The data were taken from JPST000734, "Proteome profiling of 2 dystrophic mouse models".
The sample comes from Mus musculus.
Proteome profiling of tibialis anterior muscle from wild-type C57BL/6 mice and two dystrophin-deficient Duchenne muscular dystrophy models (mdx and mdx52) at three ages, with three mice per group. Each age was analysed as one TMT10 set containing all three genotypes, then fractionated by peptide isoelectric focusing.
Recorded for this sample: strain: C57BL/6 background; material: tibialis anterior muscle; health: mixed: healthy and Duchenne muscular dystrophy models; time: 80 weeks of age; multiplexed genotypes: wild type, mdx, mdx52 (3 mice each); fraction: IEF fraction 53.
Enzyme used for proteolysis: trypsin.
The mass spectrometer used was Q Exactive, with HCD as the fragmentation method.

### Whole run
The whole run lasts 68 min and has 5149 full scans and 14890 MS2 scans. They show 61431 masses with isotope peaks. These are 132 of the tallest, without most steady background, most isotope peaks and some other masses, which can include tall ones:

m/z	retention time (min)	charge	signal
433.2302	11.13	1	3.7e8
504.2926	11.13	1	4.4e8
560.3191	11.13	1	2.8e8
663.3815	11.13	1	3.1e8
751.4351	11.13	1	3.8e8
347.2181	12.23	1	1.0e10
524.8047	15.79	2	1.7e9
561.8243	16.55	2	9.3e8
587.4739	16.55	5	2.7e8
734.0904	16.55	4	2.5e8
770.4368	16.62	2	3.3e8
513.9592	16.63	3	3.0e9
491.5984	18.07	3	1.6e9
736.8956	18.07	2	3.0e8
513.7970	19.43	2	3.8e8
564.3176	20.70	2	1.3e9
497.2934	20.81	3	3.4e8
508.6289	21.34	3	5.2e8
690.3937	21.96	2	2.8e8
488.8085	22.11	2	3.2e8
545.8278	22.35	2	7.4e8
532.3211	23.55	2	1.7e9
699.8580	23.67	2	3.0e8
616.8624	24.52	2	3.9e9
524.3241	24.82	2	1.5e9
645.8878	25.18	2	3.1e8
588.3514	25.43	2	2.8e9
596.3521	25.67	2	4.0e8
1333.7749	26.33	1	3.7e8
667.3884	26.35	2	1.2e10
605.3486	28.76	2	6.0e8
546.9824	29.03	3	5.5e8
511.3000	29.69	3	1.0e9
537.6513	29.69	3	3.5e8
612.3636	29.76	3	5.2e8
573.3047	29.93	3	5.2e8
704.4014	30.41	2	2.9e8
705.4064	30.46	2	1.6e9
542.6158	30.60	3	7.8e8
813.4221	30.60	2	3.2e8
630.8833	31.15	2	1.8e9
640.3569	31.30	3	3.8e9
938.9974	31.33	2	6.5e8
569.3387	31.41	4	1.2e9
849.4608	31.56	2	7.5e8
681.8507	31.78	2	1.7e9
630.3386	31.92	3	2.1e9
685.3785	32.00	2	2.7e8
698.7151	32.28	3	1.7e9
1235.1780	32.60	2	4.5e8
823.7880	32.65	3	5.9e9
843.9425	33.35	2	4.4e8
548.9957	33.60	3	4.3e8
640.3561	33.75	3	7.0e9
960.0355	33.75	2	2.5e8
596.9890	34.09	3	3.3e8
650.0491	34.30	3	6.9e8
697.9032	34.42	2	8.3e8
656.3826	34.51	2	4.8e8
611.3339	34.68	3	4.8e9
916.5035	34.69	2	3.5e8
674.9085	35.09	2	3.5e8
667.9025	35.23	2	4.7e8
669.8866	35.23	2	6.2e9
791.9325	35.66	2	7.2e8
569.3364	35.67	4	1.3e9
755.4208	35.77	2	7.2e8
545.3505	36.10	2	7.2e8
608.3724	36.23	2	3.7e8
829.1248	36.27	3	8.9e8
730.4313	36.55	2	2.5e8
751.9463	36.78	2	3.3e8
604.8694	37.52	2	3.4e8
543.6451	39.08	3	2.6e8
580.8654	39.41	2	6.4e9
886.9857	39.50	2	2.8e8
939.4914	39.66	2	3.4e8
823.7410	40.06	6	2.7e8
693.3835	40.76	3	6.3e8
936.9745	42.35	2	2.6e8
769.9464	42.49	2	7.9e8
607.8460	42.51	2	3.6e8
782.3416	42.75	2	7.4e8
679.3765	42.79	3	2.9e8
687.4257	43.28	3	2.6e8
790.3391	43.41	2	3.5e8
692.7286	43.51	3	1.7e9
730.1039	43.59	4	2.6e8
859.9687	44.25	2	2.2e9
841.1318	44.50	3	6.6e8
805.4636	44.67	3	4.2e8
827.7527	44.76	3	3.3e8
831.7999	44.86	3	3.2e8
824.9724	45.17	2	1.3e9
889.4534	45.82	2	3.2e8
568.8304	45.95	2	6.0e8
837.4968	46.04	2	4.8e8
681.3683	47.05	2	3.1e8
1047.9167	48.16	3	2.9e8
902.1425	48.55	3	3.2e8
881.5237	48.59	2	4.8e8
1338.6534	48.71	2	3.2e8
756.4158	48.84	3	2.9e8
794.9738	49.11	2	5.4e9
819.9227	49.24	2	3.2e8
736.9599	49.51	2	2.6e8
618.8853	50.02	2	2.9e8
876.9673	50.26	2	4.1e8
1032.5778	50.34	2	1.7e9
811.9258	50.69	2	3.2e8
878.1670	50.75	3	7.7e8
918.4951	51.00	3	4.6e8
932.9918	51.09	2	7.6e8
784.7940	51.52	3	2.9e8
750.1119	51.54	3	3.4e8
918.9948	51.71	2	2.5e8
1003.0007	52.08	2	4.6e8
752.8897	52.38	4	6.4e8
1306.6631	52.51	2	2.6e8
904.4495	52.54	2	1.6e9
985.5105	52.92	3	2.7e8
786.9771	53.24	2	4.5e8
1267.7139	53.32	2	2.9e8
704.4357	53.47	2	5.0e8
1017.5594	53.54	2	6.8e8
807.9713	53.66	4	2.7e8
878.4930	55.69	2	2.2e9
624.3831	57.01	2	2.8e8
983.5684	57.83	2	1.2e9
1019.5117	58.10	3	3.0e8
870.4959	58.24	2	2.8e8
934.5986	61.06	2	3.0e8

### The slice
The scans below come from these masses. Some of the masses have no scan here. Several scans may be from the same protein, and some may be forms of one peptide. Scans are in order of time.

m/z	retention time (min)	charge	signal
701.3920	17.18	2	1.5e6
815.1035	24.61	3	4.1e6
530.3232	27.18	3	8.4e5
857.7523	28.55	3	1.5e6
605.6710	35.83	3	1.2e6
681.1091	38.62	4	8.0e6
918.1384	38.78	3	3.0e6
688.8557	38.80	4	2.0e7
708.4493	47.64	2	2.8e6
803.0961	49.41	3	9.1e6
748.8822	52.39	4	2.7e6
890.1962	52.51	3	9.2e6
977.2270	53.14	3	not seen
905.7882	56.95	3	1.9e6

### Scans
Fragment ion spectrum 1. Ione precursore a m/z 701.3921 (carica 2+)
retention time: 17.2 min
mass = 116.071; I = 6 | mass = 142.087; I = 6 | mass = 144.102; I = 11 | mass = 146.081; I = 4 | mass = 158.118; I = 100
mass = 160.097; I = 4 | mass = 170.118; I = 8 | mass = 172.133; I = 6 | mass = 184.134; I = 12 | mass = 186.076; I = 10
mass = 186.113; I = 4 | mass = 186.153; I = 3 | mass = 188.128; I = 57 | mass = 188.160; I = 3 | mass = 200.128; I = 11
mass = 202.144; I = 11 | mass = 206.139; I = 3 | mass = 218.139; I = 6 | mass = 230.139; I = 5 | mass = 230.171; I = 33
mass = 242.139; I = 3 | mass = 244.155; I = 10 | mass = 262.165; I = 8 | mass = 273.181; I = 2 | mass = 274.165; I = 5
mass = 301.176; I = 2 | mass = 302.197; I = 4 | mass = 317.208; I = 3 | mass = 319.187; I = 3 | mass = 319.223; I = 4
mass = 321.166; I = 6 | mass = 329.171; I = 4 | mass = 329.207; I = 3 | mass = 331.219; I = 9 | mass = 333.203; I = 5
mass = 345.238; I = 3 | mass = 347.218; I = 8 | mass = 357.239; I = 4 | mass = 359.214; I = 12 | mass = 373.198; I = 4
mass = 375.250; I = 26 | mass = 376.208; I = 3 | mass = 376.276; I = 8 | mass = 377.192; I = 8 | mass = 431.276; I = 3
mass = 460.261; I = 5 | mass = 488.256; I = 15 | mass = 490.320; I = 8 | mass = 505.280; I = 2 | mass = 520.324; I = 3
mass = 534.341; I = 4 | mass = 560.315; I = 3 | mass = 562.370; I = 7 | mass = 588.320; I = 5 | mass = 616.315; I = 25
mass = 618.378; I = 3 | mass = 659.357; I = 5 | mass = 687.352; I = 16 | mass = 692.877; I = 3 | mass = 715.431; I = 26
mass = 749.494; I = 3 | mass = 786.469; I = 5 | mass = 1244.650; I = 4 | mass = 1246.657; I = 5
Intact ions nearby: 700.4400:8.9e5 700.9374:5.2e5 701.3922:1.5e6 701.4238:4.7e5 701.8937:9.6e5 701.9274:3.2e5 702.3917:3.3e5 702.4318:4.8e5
Matched peaks: cleaved tag 230.171; y4 715.431; b3 616.315; b4 687.352; b2 488.256; b1 359.214; a1 331.219; y2 490.320; y1 376.276; a3 588.320; a2 460.261; a4 659.357; y5 786.469; prec-NH3++ 692.877; y3 618.378
Best match: (+229.16)-EEQAPQNK(+229.16)
How sure: firm

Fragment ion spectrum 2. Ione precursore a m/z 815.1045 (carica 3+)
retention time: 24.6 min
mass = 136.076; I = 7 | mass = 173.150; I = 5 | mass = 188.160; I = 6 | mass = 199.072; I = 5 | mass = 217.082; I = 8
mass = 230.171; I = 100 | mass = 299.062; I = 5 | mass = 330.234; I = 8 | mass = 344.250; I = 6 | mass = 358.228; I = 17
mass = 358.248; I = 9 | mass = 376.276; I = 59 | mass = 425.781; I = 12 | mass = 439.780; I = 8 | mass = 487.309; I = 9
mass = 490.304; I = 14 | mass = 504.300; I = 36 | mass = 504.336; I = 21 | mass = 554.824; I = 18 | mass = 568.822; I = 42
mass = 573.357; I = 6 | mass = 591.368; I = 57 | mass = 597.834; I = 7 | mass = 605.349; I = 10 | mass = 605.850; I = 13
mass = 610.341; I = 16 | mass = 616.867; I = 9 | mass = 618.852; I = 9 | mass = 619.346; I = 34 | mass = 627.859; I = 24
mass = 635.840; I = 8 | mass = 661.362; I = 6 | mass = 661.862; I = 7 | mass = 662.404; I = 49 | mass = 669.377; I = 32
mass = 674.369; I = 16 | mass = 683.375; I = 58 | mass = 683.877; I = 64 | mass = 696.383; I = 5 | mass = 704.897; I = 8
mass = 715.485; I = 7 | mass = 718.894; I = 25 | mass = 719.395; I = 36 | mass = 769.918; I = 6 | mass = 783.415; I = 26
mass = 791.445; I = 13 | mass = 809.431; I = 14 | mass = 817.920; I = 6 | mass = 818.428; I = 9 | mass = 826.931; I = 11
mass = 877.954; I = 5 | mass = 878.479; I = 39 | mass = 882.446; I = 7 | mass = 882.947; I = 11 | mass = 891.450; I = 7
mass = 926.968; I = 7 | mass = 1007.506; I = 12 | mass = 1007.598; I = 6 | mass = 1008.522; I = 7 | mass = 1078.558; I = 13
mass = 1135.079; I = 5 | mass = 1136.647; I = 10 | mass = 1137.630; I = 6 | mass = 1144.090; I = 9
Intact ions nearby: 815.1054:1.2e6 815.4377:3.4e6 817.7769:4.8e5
Matched peaks: cleaved tag 230.171; b7++ 13C 683.877; y1 376.276; b7++ 683.375; y3 591.368; y4 662.404; b5++ 568.822; y6 878.479; b8++ 13C 719.395; b4++ 504.300; b6++ 619.346; b9++ 783.415; b8++ 718.894; y2 504.336; b1 358.228; b6-H2O++ 610.341; b7-H2O++ 674.369; prec-NH3+++ 809.431; y5 791.445; y8 1078.558; b10++ 826.931; b11-NH3++ 882.947; b5 1136.647; b10-H2O++ 13C 818.428; b2++ 358.248; y2-NH3 487.309; a1 330.234; b3++ 439.780; internal ES 217.082; b12++ 926.968; imm. Y 136.076; b2 715.485; b11-H2O++ 882.446; b11++ 891.450; b4 1007.598; b10-H2O++ 817.920; y3-H2O 573.357; internal ES-H2O 199.072
Best match: (+229.16)-QK(+229.16)YEETQAESEASQK(+229.16)
How sure: fair

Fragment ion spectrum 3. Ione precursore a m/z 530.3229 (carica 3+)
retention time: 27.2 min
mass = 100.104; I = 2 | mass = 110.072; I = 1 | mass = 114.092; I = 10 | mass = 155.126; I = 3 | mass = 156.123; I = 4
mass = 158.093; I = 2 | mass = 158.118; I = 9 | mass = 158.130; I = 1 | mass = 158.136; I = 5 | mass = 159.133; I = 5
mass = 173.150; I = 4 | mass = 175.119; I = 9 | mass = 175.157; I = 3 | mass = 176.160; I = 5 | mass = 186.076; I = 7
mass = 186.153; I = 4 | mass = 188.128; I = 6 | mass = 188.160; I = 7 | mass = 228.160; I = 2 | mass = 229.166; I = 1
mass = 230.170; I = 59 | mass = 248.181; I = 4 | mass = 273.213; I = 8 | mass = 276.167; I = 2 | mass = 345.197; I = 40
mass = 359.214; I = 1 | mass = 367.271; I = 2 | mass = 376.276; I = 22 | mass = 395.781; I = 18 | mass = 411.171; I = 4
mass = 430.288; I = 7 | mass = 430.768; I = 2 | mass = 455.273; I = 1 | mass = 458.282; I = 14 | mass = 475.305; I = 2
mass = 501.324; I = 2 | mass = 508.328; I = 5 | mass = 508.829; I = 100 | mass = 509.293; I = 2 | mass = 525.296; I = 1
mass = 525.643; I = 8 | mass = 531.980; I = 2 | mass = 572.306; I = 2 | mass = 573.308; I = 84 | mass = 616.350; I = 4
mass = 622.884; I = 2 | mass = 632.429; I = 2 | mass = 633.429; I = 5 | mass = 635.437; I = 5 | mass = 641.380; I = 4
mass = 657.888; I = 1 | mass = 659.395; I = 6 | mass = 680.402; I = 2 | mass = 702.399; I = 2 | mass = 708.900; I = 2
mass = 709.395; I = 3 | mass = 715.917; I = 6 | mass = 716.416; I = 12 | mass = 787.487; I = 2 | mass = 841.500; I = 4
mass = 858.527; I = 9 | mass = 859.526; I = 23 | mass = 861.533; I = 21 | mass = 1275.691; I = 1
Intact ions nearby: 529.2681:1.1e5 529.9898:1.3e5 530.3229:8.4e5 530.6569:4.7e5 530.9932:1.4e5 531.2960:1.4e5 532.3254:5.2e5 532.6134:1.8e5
Matched peaks: y5++ 508.829; b3 573.308; cleaved tag 230.170; b1 345.197; y1 376.276; y3++ 395.781; b2 458.282; a2 430.288; internal PEGK(+229.16) 641.380; y7++ 622.884; y2++ 367.271
Best match: (+229.16)-DIDPEGK(+229.16)K(+229.16)
How sure: firm

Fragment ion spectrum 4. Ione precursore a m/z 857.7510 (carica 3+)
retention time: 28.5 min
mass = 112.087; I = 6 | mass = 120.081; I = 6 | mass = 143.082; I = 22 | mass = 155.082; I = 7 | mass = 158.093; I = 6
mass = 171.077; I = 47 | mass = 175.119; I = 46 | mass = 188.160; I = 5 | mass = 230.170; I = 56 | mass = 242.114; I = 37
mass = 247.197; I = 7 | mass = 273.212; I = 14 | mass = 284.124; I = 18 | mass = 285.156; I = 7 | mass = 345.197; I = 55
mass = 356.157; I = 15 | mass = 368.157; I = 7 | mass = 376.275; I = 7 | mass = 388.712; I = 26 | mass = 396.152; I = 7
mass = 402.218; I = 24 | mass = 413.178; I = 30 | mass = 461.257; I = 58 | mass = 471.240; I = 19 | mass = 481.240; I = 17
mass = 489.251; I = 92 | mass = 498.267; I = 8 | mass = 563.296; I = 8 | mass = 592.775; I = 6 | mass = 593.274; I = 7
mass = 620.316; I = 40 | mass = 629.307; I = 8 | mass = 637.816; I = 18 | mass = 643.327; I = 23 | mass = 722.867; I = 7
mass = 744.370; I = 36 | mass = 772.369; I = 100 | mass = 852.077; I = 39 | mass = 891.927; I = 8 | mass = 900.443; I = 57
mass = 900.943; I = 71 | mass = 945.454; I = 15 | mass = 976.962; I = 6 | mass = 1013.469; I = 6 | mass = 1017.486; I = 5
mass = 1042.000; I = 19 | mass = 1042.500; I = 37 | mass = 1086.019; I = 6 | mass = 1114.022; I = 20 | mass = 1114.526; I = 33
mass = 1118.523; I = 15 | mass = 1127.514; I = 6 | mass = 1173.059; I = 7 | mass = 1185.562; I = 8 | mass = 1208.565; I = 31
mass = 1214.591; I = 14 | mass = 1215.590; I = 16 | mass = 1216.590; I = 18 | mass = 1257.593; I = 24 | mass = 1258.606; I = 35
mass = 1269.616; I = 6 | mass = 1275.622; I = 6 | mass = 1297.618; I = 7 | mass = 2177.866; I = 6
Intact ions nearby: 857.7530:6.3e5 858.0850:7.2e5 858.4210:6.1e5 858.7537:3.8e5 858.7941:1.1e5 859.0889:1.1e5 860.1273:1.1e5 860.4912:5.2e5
Matched peaks: b6 772.369; b3 489.251; y19++ 13C 900.943; a3 461.257; y19++ 900.443; cleaved tag 230.170; b1 345.197; internal P(+15.99)G 171.077; y1 175.119; y6 620.316; prec-NH3+++ 852.077; internal GSP 242.114; y22++ 13C 1042.500; a6 744.370; y13-NH3 13C 1258.606; y24++ 13C 1114.526; internal P(+15.99)GANG 413.178; y7++ 388.712; y13-NH3 1257.593; b2 402.218; b5 643.327; internal AA 143.082; y24++ 1114.022; b3-H2O 471.240; y22++ 1042.000; y13++ 637.816; internal PGE 284.124; y9-NH3 945.454; internal P(+15.99)GAN 356.157; y19-NH3++ 891.927; y13-NH3++ 629.307; y5 563.296; y15++ 722.867; b12 1297.618; internal NGL 285.156; internal PG 155.082; y1-NH3 158.093; b9 1013.469; imm. R-NH3 112.087; imm. F 120.081; b10 1127.514
Best match: (+229.16)-DGSPGEP(+15.99)GANGLP(+15.99)GAAGERGPSGFR
How sure: fair

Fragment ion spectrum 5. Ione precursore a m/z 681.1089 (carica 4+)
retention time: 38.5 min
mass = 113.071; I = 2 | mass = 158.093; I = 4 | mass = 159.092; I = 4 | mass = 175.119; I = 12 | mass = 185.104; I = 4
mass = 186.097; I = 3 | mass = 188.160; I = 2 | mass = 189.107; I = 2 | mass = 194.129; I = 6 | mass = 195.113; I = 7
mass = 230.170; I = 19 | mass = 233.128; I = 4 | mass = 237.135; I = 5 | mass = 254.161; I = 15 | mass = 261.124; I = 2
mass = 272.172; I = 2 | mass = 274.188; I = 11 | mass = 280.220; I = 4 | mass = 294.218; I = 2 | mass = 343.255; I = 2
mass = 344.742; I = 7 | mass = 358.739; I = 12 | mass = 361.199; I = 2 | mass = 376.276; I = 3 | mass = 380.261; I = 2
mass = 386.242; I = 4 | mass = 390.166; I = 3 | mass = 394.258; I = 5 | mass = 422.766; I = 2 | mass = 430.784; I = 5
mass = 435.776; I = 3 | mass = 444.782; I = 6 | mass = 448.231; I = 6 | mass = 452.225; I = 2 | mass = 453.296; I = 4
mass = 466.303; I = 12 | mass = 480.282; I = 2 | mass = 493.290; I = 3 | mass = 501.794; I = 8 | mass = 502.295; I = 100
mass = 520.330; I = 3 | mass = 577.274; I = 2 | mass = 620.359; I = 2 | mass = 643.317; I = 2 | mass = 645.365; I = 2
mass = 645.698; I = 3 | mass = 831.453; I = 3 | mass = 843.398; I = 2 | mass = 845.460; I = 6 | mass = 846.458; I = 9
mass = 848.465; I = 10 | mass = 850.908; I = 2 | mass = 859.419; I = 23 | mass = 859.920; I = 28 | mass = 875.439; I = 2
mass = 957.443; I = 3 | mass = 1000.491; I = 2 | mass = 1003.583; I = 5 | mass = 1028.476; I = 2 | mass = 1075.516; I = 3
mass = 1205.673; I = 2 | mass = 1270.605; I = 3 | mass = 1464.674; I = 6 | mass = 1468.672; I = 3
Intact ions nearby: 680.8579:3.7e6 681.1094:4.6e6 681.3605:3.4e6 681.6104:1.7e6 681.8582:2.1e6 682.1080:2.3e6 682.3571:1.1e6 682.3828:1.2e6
Matched peaks: b5++ 502.295; y14++ 13C 859.920; y14++ 859.419; cleaved tag 230.170; internal PR 254.161; y1 175.119; b2++ 358.739; b4++ 444.782; y12 1464.674; y3 448.231; b5 1003.583; b3++ 394.258; imm. W 159.092; y1-NH3 158.093; internal PY-CO 233.128; b5-H2O++ 493.290; internal PYE 390.166; y9 1075.516; b4-H2O++ 435.776; y7 875.439; b1++ 294.218; internal PRPYE 643.317; internal PY 261.124; b7-NH3++ 620.359; y4 577.274; y2 361.199; y14-NH3++ 850.908
Best match: (+229.16)-K(+229.16)EATDPRPYEAENAIESWR with an M+1 precursor
How sure: firm

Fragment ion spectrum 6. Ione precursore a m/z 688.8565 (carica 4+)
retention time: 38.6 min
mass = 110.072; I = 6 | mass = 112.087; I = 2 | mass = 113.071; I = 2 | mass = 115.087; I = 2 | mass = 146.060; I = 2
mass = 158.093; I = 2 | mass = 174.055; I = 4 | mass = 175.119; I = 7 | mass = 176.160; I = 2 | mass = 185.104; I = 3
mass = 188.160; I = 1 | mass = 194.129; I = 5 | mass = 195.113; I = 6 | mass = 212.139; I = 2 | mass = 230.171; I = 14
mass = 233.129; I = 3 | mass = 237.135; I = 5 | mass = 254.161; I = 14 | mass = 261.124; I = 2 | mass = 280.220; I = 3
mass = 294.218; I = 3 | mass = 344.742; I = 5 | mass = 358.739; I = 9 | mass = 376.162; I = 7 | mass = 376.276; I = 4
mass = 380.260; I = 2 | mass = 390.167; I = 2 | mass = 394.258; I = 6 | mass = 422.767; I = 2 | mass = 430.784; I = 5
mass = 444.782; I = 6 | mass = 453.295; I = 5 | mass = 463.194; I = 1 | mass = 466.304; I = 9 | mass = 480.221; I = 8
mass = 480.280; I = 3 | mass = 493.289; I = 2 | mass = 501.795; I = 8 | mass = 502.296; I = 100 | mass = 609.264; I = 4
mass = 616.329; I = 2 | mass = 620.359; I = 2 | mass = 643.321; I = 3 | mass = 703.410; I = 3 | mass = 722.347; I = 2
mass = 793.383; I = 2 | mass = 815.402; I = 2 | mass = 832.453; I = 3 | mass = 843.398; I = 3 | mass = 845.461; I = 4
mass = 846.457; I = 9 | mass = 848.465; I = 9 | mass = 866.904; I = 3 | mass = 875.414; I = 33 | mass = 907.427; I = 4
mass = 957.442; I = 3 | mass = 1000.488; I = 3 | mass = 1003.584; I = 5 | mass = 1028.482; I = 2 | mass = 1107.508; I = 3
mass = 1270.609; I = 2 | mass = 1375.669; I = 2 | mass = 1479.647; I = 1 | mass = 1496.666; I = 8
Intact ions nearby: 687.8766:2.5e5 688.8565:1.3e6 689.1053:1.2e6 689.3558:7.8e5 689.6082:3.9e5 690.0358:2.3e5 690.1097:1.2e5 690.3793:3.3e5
Matched peaks: b5++ 502.296; y14++ 875.414; cleaved tag 230.171; internal PR 254.161; b2++ 358.739; y3 480.221; y12 1496.666; y2-NH3 376.162; y1 175.119; b3++ 394.258; b4++ 444.782; b5 1003.584; y4 609.264; y7 907.427; y14-NH3++ 866.904; internal PRPYE 643.321; y9 1107.508; internal PY-CO 233.129; b1++ 294.218; y5 722.347; y1-NH3 158.093; b5-H2O++ 493.289; imm. R-NH3 112.087; internal PYE 390.167; internal PY 261.124; y6 793.383; b7-NH3++ 620.359; y3-NH3 463.194; y12-NH3 1479.647
Best match: (+229.16)-K(+229.16)EATDPRPYEAENAIESW(+31.99)R
How sure: good

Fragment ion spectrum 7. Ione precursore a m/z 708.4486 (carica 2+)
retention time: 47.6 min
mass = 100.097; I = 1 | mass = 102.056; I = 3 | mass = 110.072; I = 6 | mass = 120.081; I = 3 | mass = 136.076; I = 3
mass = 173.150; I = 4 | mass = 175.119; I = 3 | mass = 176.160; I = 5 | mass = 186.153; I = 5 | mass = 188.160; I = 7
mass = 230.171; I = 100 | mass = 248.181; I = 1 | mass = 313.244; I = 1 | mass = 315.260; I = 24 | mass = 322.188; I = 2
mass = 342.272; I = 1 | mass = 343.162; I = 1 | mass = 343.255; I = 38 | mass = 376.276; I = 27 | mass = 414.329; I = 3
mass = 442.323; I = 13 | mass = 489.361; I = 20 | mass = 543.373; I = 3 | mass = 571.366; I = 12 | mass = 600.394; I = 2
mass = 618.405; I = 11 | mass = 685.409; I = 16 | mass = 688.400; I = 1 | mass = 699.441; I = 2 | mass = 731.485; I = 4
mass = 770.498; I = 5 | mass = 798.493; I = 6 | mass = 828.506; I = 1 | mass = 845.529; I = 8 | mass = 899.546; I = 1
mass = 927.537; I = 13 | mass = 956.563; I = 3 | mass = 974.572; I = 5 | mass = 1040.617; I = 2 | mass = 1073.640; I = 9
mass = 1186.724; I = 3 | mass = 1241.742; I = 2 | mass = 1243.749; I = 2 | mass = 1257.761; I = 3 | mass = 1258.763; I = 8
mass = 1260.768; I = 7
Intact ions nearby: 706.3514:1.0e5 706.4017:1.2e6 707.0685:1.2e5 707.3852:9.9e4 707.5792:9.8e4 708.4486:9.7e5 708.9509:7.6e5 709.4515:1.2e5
Matched peaks: cleaved tag 230.171; b1 343.255; y1 376.276; a1 315.260; y2 489.361; b4 685.409; b6 927.537; b2 442.323; b3 571.366; y3 618.405; y7 1073.640; y5 845.529; b5 798.493; y6 974.572; a5 770.498; y4 731.485; a2 414.329; a3 543.373; imm. E 102.056; y6-H2O 956.563; prec-H2O++ 699.441; b7 1040.617; y3-H2O 600.394; a6 899.546; y5-NH3 828.506; internal VEN 343.162
Best match: (+229.16)-IVENIELK(+229.16)
How sure: firm

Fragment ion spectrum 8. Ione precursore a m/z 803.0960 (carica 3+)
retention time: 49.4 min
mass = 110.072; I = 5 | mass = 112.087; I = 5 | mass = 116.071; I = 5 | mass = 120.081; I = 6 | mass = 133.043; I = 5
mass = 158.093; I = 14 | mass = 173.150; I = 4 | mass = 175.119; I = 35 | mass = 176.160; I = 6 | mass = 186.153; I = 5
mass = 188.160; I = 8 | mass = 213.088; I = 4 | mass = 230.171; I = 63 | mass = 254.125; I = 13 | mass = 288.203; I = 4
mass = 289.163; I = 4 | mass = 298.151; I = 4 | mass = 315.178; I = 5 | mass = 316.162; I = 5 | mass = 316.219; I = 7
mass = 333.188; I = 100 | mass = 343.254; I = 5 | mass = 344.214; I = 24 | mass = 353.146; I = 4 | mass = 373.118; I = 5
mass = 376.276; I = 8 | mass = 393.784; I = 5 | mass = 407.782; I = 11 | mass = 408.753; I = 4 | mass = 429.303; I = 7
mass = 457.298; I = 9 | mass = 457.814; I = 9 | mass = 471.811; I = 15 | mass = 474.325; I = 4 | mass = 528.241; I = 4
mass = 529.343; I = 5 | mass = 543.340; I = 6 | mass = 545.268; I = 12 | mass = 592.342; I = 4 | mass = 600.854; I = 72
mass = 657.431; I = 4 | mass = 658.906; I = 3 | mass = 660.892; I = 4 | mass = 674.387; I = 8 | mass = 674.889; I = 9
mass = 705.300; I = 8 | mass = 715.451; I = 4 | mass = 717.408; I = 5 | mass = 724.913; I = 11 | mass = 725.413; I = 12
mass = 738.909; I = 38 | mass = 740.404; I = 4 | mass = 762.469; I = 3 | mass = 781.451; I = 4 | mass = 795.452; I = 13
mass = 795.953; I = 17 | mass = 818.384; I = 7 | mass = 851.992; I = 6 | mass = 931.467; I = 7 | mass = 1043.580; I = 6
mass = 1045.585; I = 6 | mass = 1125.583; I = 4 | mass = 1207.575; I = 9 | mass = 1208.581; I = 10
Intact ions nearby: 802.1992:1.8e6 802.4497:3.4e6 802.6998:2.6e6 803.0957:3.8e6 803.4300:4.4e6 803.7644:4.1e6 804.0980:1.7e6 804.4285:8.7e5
Matched peaks: y3 333.188; b6++ 600.854; cleaved tag 230.171; b8++ 738.909; y1 175.119; b1 344.214; b9++ 13C 795.953; b4++ 471.811; y1-NH3 158.093; b9++ 795.452; y5 545.268; b3++ 407.782; y10 13C 1208.581; b2 457.298; y10 1207.575; b7++ 13C 674.889; y6 705.300; b7++ 674.387; y8 931.467; a2 429.303; a1 316.219; y7 818.384; b5++ 543.340; imm. F 120.081; b10++ 851.992; imm. R-NH3 112.087; imm. C(cam) 133.043; internal C(+57.02)PD 373.118; y3-NH3 316.162; y3-H2O 315.178; b6-NH3++ 592.342; y5-NH3 528.241; internal PD 213.088
Best match: (+229.16)-NLK(+229.16)QE(+14.02)DFELLC(+57.02)PDGTR
How sure: good

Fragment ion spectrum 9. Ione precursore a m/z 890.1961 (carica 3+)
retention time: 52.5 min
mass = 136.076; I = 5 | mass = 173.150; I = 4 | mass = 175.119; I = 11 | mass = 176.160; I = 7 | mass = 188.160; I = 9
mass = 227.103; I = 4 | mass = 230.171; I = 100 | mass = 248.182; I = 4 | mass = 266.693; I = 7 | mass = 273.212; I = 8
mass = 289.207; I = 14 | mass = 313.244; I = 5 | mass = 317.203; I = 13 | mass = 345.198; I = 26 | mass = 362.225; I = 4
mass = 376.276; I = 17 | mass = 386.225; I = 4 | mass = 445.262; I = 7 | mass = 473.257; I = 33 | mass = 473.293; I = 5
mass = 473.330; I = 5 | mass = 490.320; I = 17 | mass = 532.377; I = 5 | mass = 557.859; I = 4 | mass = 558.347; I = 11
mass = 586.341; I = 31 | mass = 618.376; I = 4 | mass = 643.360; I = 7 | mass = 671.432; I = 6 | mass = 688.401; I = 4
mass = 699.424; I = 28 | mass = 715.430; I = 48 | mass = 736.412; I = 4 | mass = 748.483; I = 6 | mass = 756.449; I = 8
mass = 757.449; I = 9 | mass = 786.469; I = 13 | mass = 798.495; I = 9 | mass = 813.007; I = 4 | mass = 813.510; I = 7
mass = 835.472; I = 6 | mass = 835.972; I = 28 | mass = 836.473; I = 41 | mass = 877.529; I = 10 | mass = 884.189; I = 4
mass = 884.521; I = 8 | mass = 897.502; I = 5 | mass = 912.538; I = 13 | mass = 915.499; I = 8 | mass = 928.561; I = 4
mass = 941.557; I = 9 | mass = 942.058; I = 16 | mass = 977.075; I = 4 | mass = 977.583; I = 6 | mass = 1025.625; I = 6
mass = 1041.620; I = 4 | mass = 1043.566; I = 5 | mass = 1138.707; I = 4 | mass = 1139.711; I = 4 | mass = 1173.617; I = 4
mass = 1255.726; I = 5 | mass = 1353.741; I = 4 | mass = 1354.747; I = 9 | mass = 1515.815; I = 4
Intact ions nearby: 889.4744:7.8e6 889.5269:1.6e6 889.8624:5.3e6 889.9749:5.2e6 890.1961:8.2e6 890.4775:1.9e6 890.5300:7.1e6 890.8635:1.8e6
Matched peaks: cleaved tag 230.171; y4 715.430; b2 473.257; b3 586.341; b4 699.424; b1 345.198; y1 376.276; y2 490.320; b12++ 13C 942.058; a1 317.203; y5 786.469; b6 912.538; a3 558.347; b11++ 877.529; b12++ 941.557; b5 798.495; prec-NH3+++ 13C 884.521; a2 445.262; b10++ 13C 813.510; b7 1025.625; a4 671.432; b13++ 13C 977.583; b9++ 748.483; y7 1043.566; y6-NH3 897.502; y2-NH3 473.293; b10++ 813.007; b13++ 977.075; b8 13C 1139.711; b8 1138.707; y3 618.376; y14++ 1041.620; prec-NH3+++ 884.189
Best match: (+229.16)-DQLIVNLLK(+229.16)EEQAPQNK(+229.16) with an M+1 precursor
How sure: good

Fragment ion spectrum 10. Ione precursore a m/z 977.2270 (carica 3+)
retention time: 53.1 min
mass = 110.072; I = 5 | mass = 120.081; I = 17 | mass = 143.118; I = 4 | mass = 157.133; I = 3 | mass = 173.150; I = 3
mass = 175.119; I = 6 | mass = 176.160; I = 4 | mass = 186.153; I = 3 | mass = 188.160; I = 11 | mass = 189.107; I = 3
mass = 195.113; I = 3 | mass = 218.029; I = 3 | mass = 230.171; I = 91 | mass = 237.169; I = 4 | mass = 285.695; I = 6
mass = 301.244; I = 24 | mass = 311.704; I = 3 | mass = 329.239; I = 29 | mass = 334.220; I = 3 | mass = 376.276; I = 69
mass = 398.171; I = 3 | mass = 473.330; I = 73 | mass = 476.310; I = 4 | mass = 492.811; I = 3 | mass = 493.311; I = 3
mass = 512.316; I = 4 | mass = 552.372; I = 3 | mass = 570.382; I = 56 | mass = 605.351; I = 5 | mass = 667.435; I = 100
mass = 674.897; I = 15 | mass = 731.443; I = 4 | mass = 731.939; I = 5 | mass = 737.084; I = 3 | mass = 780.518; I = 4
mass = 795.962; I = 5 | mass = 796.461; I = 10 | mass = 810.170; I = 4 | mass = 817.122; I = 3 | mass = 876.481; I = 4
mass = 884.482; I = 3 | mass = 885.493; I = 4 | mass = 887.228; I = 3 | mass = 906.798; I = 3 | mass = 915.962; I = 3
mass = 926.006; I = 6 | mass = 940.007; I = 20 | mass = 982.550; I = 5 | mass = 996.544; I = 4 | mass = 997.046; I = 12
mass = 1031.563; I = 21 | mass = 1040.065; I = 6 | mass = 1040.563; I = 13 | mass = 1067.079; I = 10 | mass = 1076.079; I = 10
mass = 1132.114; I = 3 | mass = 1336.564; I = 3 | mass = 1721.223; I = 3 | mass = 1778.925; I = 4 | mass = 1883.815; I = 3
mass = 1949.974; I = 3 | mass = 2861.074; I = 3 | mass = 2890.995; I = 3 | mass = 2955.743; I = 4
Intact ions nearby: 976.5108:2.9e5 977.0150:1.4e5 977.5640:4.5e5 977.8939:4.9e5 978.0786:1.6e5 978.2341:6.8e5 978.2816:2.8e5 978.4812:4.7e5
Matched peaks: y4 667.435; cleaved tag 230.171; y2 473.330; y1 376.276; y3 570.382; b1 329.239; a1 301.244; b12++ 940.007; imm. F 120.081; b8++ 674.897; b14++ 13C 1040.563; b15-NH3++ 1067.079; b14++ 1040.065; y3++ 285.695; b9++ 13C 731.939; b10++ 795.962; b3 605.351; b2 476.310; y2++ 237.169; y5 780.518; b13++ 996.544; b9++ 731.443; y3-H2O 552.372; internal PP 195.113; y4++ 334.220
Best match: (+229.16)-VFEGETVK(+229.16)LEC(+57.02)QISAIPPPK(+229.16)
How sure: firm

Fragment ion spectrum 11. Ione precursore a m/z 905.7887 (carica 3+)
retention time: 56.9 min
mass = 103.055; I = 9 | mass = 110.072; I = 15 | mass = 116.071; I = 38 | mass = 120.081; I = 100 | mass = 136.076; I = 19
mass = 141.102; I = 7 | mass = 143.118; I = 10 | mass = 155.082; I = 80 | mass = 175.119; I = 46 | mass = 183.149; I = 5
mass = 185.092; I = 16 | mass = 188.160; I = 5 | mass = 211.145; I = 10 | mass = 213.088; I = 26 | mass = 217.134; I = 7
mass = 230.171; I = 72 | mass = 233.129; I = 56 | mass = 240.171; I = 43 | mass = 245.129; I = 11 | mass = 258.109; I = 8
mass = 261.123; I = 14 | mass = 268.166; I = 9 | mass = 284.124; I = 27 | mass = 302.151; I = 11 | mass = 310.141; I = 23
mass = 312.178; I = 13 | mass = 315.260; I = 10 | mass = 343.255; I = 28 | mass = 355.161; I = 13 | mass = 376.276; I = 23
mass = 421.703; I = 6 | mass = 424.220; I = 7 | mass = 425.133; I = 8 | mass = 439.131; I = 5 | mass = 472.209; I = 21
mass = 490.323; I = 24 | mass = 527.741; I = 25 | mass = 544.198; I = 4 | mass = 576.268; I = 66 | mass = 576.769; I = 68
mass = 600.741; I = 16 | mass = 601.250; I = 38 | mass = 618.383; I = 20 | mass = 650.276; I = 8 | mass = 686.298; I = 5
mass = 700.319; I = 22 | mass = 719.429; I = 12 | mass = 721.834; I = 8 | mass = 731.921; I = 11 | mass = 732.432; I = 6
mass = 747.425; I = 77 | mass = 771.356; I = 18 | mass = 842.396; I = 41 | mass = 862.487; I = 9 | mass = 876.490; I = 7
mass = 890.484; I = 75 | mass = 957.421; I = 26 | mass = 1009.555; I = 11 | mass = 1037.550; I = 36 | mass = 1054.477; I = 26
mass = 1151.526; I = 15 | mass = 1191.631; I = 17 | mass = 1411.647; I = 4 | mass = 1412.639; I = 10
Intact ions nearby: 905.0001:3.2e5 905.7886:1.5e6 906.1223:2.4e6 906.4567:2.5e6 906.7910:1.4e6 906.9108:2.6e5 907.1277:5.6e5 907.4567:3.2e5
Matched peaks: imm. F 120.081; internal PG 155.082; b4 747.425; b5 890.484; cleaved tag 230.171; y10++ 13C 576.769; y10++ 576.268; internal PY-CO 233.129; y1 175.119; y7 842.396; y4 601.250; b6 1037.550; b1 343.255; internal PDA 284.124; internal PD 213.088; y9 1054.477; y8 957.421; y9++ 527.741; b2 490.323; internal PPD 310.141; y5 700.319; y3 472.209; b3 618.383; imm. Y 136.076; y6 771.356; b8 1191.631; internal PD-CO 185.092; y10 1151.526; imm. H 110.072; internal PY 261.123; internal PDAA 355.161; y2 312.178; a4 719.429; a6 1009.555; internal FPG 302.151; internal FP 245.129; a1 315.260; internal IP 211.145; a5 862.487; internal PGI 268.166; internal QE 258.109; internal FP-CO 217.134; y7++ 421.703; internal IP-CO 183.149; y12 1411.647
Best match: (+229.16)-LFQEE(+14.02)FPGIPYPPDAAVEC(+57.02)HR
How sure: good

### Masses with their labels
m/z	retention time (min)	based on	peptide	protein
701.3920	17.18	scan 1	(+229.16)-EEQAPQNK(+229.16)	Ldha
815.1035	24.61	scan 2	(+229.16)-QK(+229.16)YEETQAESEASQK(+229.16) (uncertain)	-
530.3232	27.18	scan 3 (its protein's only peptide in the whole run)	(+229.16)-DIDPEGK(+229.16)K(+229.16)	Polr2h (rests on one peptide)
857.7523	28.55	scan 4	(+229.16)-DGSPGEP(+15.99)GANGLP(+15.99)GAAGERGPSGFR (uncertain)	Col3a1, if the peptide is right
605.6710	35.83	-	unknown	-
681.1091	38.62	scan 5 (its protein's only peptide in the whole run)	(+229.16)-K(+229.16)EATDPRPYEAENAIESWR with an M+1 precursor	Capza2 (rests on one peptide)
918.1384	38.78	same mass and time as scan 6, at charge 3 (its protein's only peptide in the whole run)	(+229.16)-K(+229.16)EATDPRPYEAENAIESW(+31.99)R	Capza2 (rests on one peptide)
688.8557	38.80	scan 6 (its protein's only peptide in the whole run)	(+229.16)-K(+229.16)EATDPRPYEAENAIESW(+31.99)R	Capza2 (rests on one peptide)
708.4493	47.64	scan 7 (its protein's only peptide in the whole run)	(+229.16)-IVENIELK(+229.16)	Vps13d (rests on one peptide)
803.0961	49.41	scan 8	(+229.16)-NLK(+229.16)QE(+14.02)DFELLC(+57.02)PDGTR	Tf
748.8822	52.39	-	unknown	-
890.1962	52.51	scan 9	(+229.16)-DQLIVNLLK(+229.16)EEQAPQNK(+229.16) with an M+1 precursor	Ldha
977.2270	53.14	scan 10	(+229.16)-VFEGETVK(+229.16)LEC(+57.02)QISAIPPPK(+229.16)	Myot
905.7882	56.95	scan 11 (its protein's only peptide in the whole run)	(+229.16)-LFQEE(+14.02)FPGIPYPPDAAVEC(+57.02)HR	Hpx (rests on one peptide)

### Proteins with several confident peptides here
- Scans 1 and 9: 2 peptides of L-lactate dehydrogenase A chain (Ldha, P06151). These scans cover residues 6-22 of its 332 residues.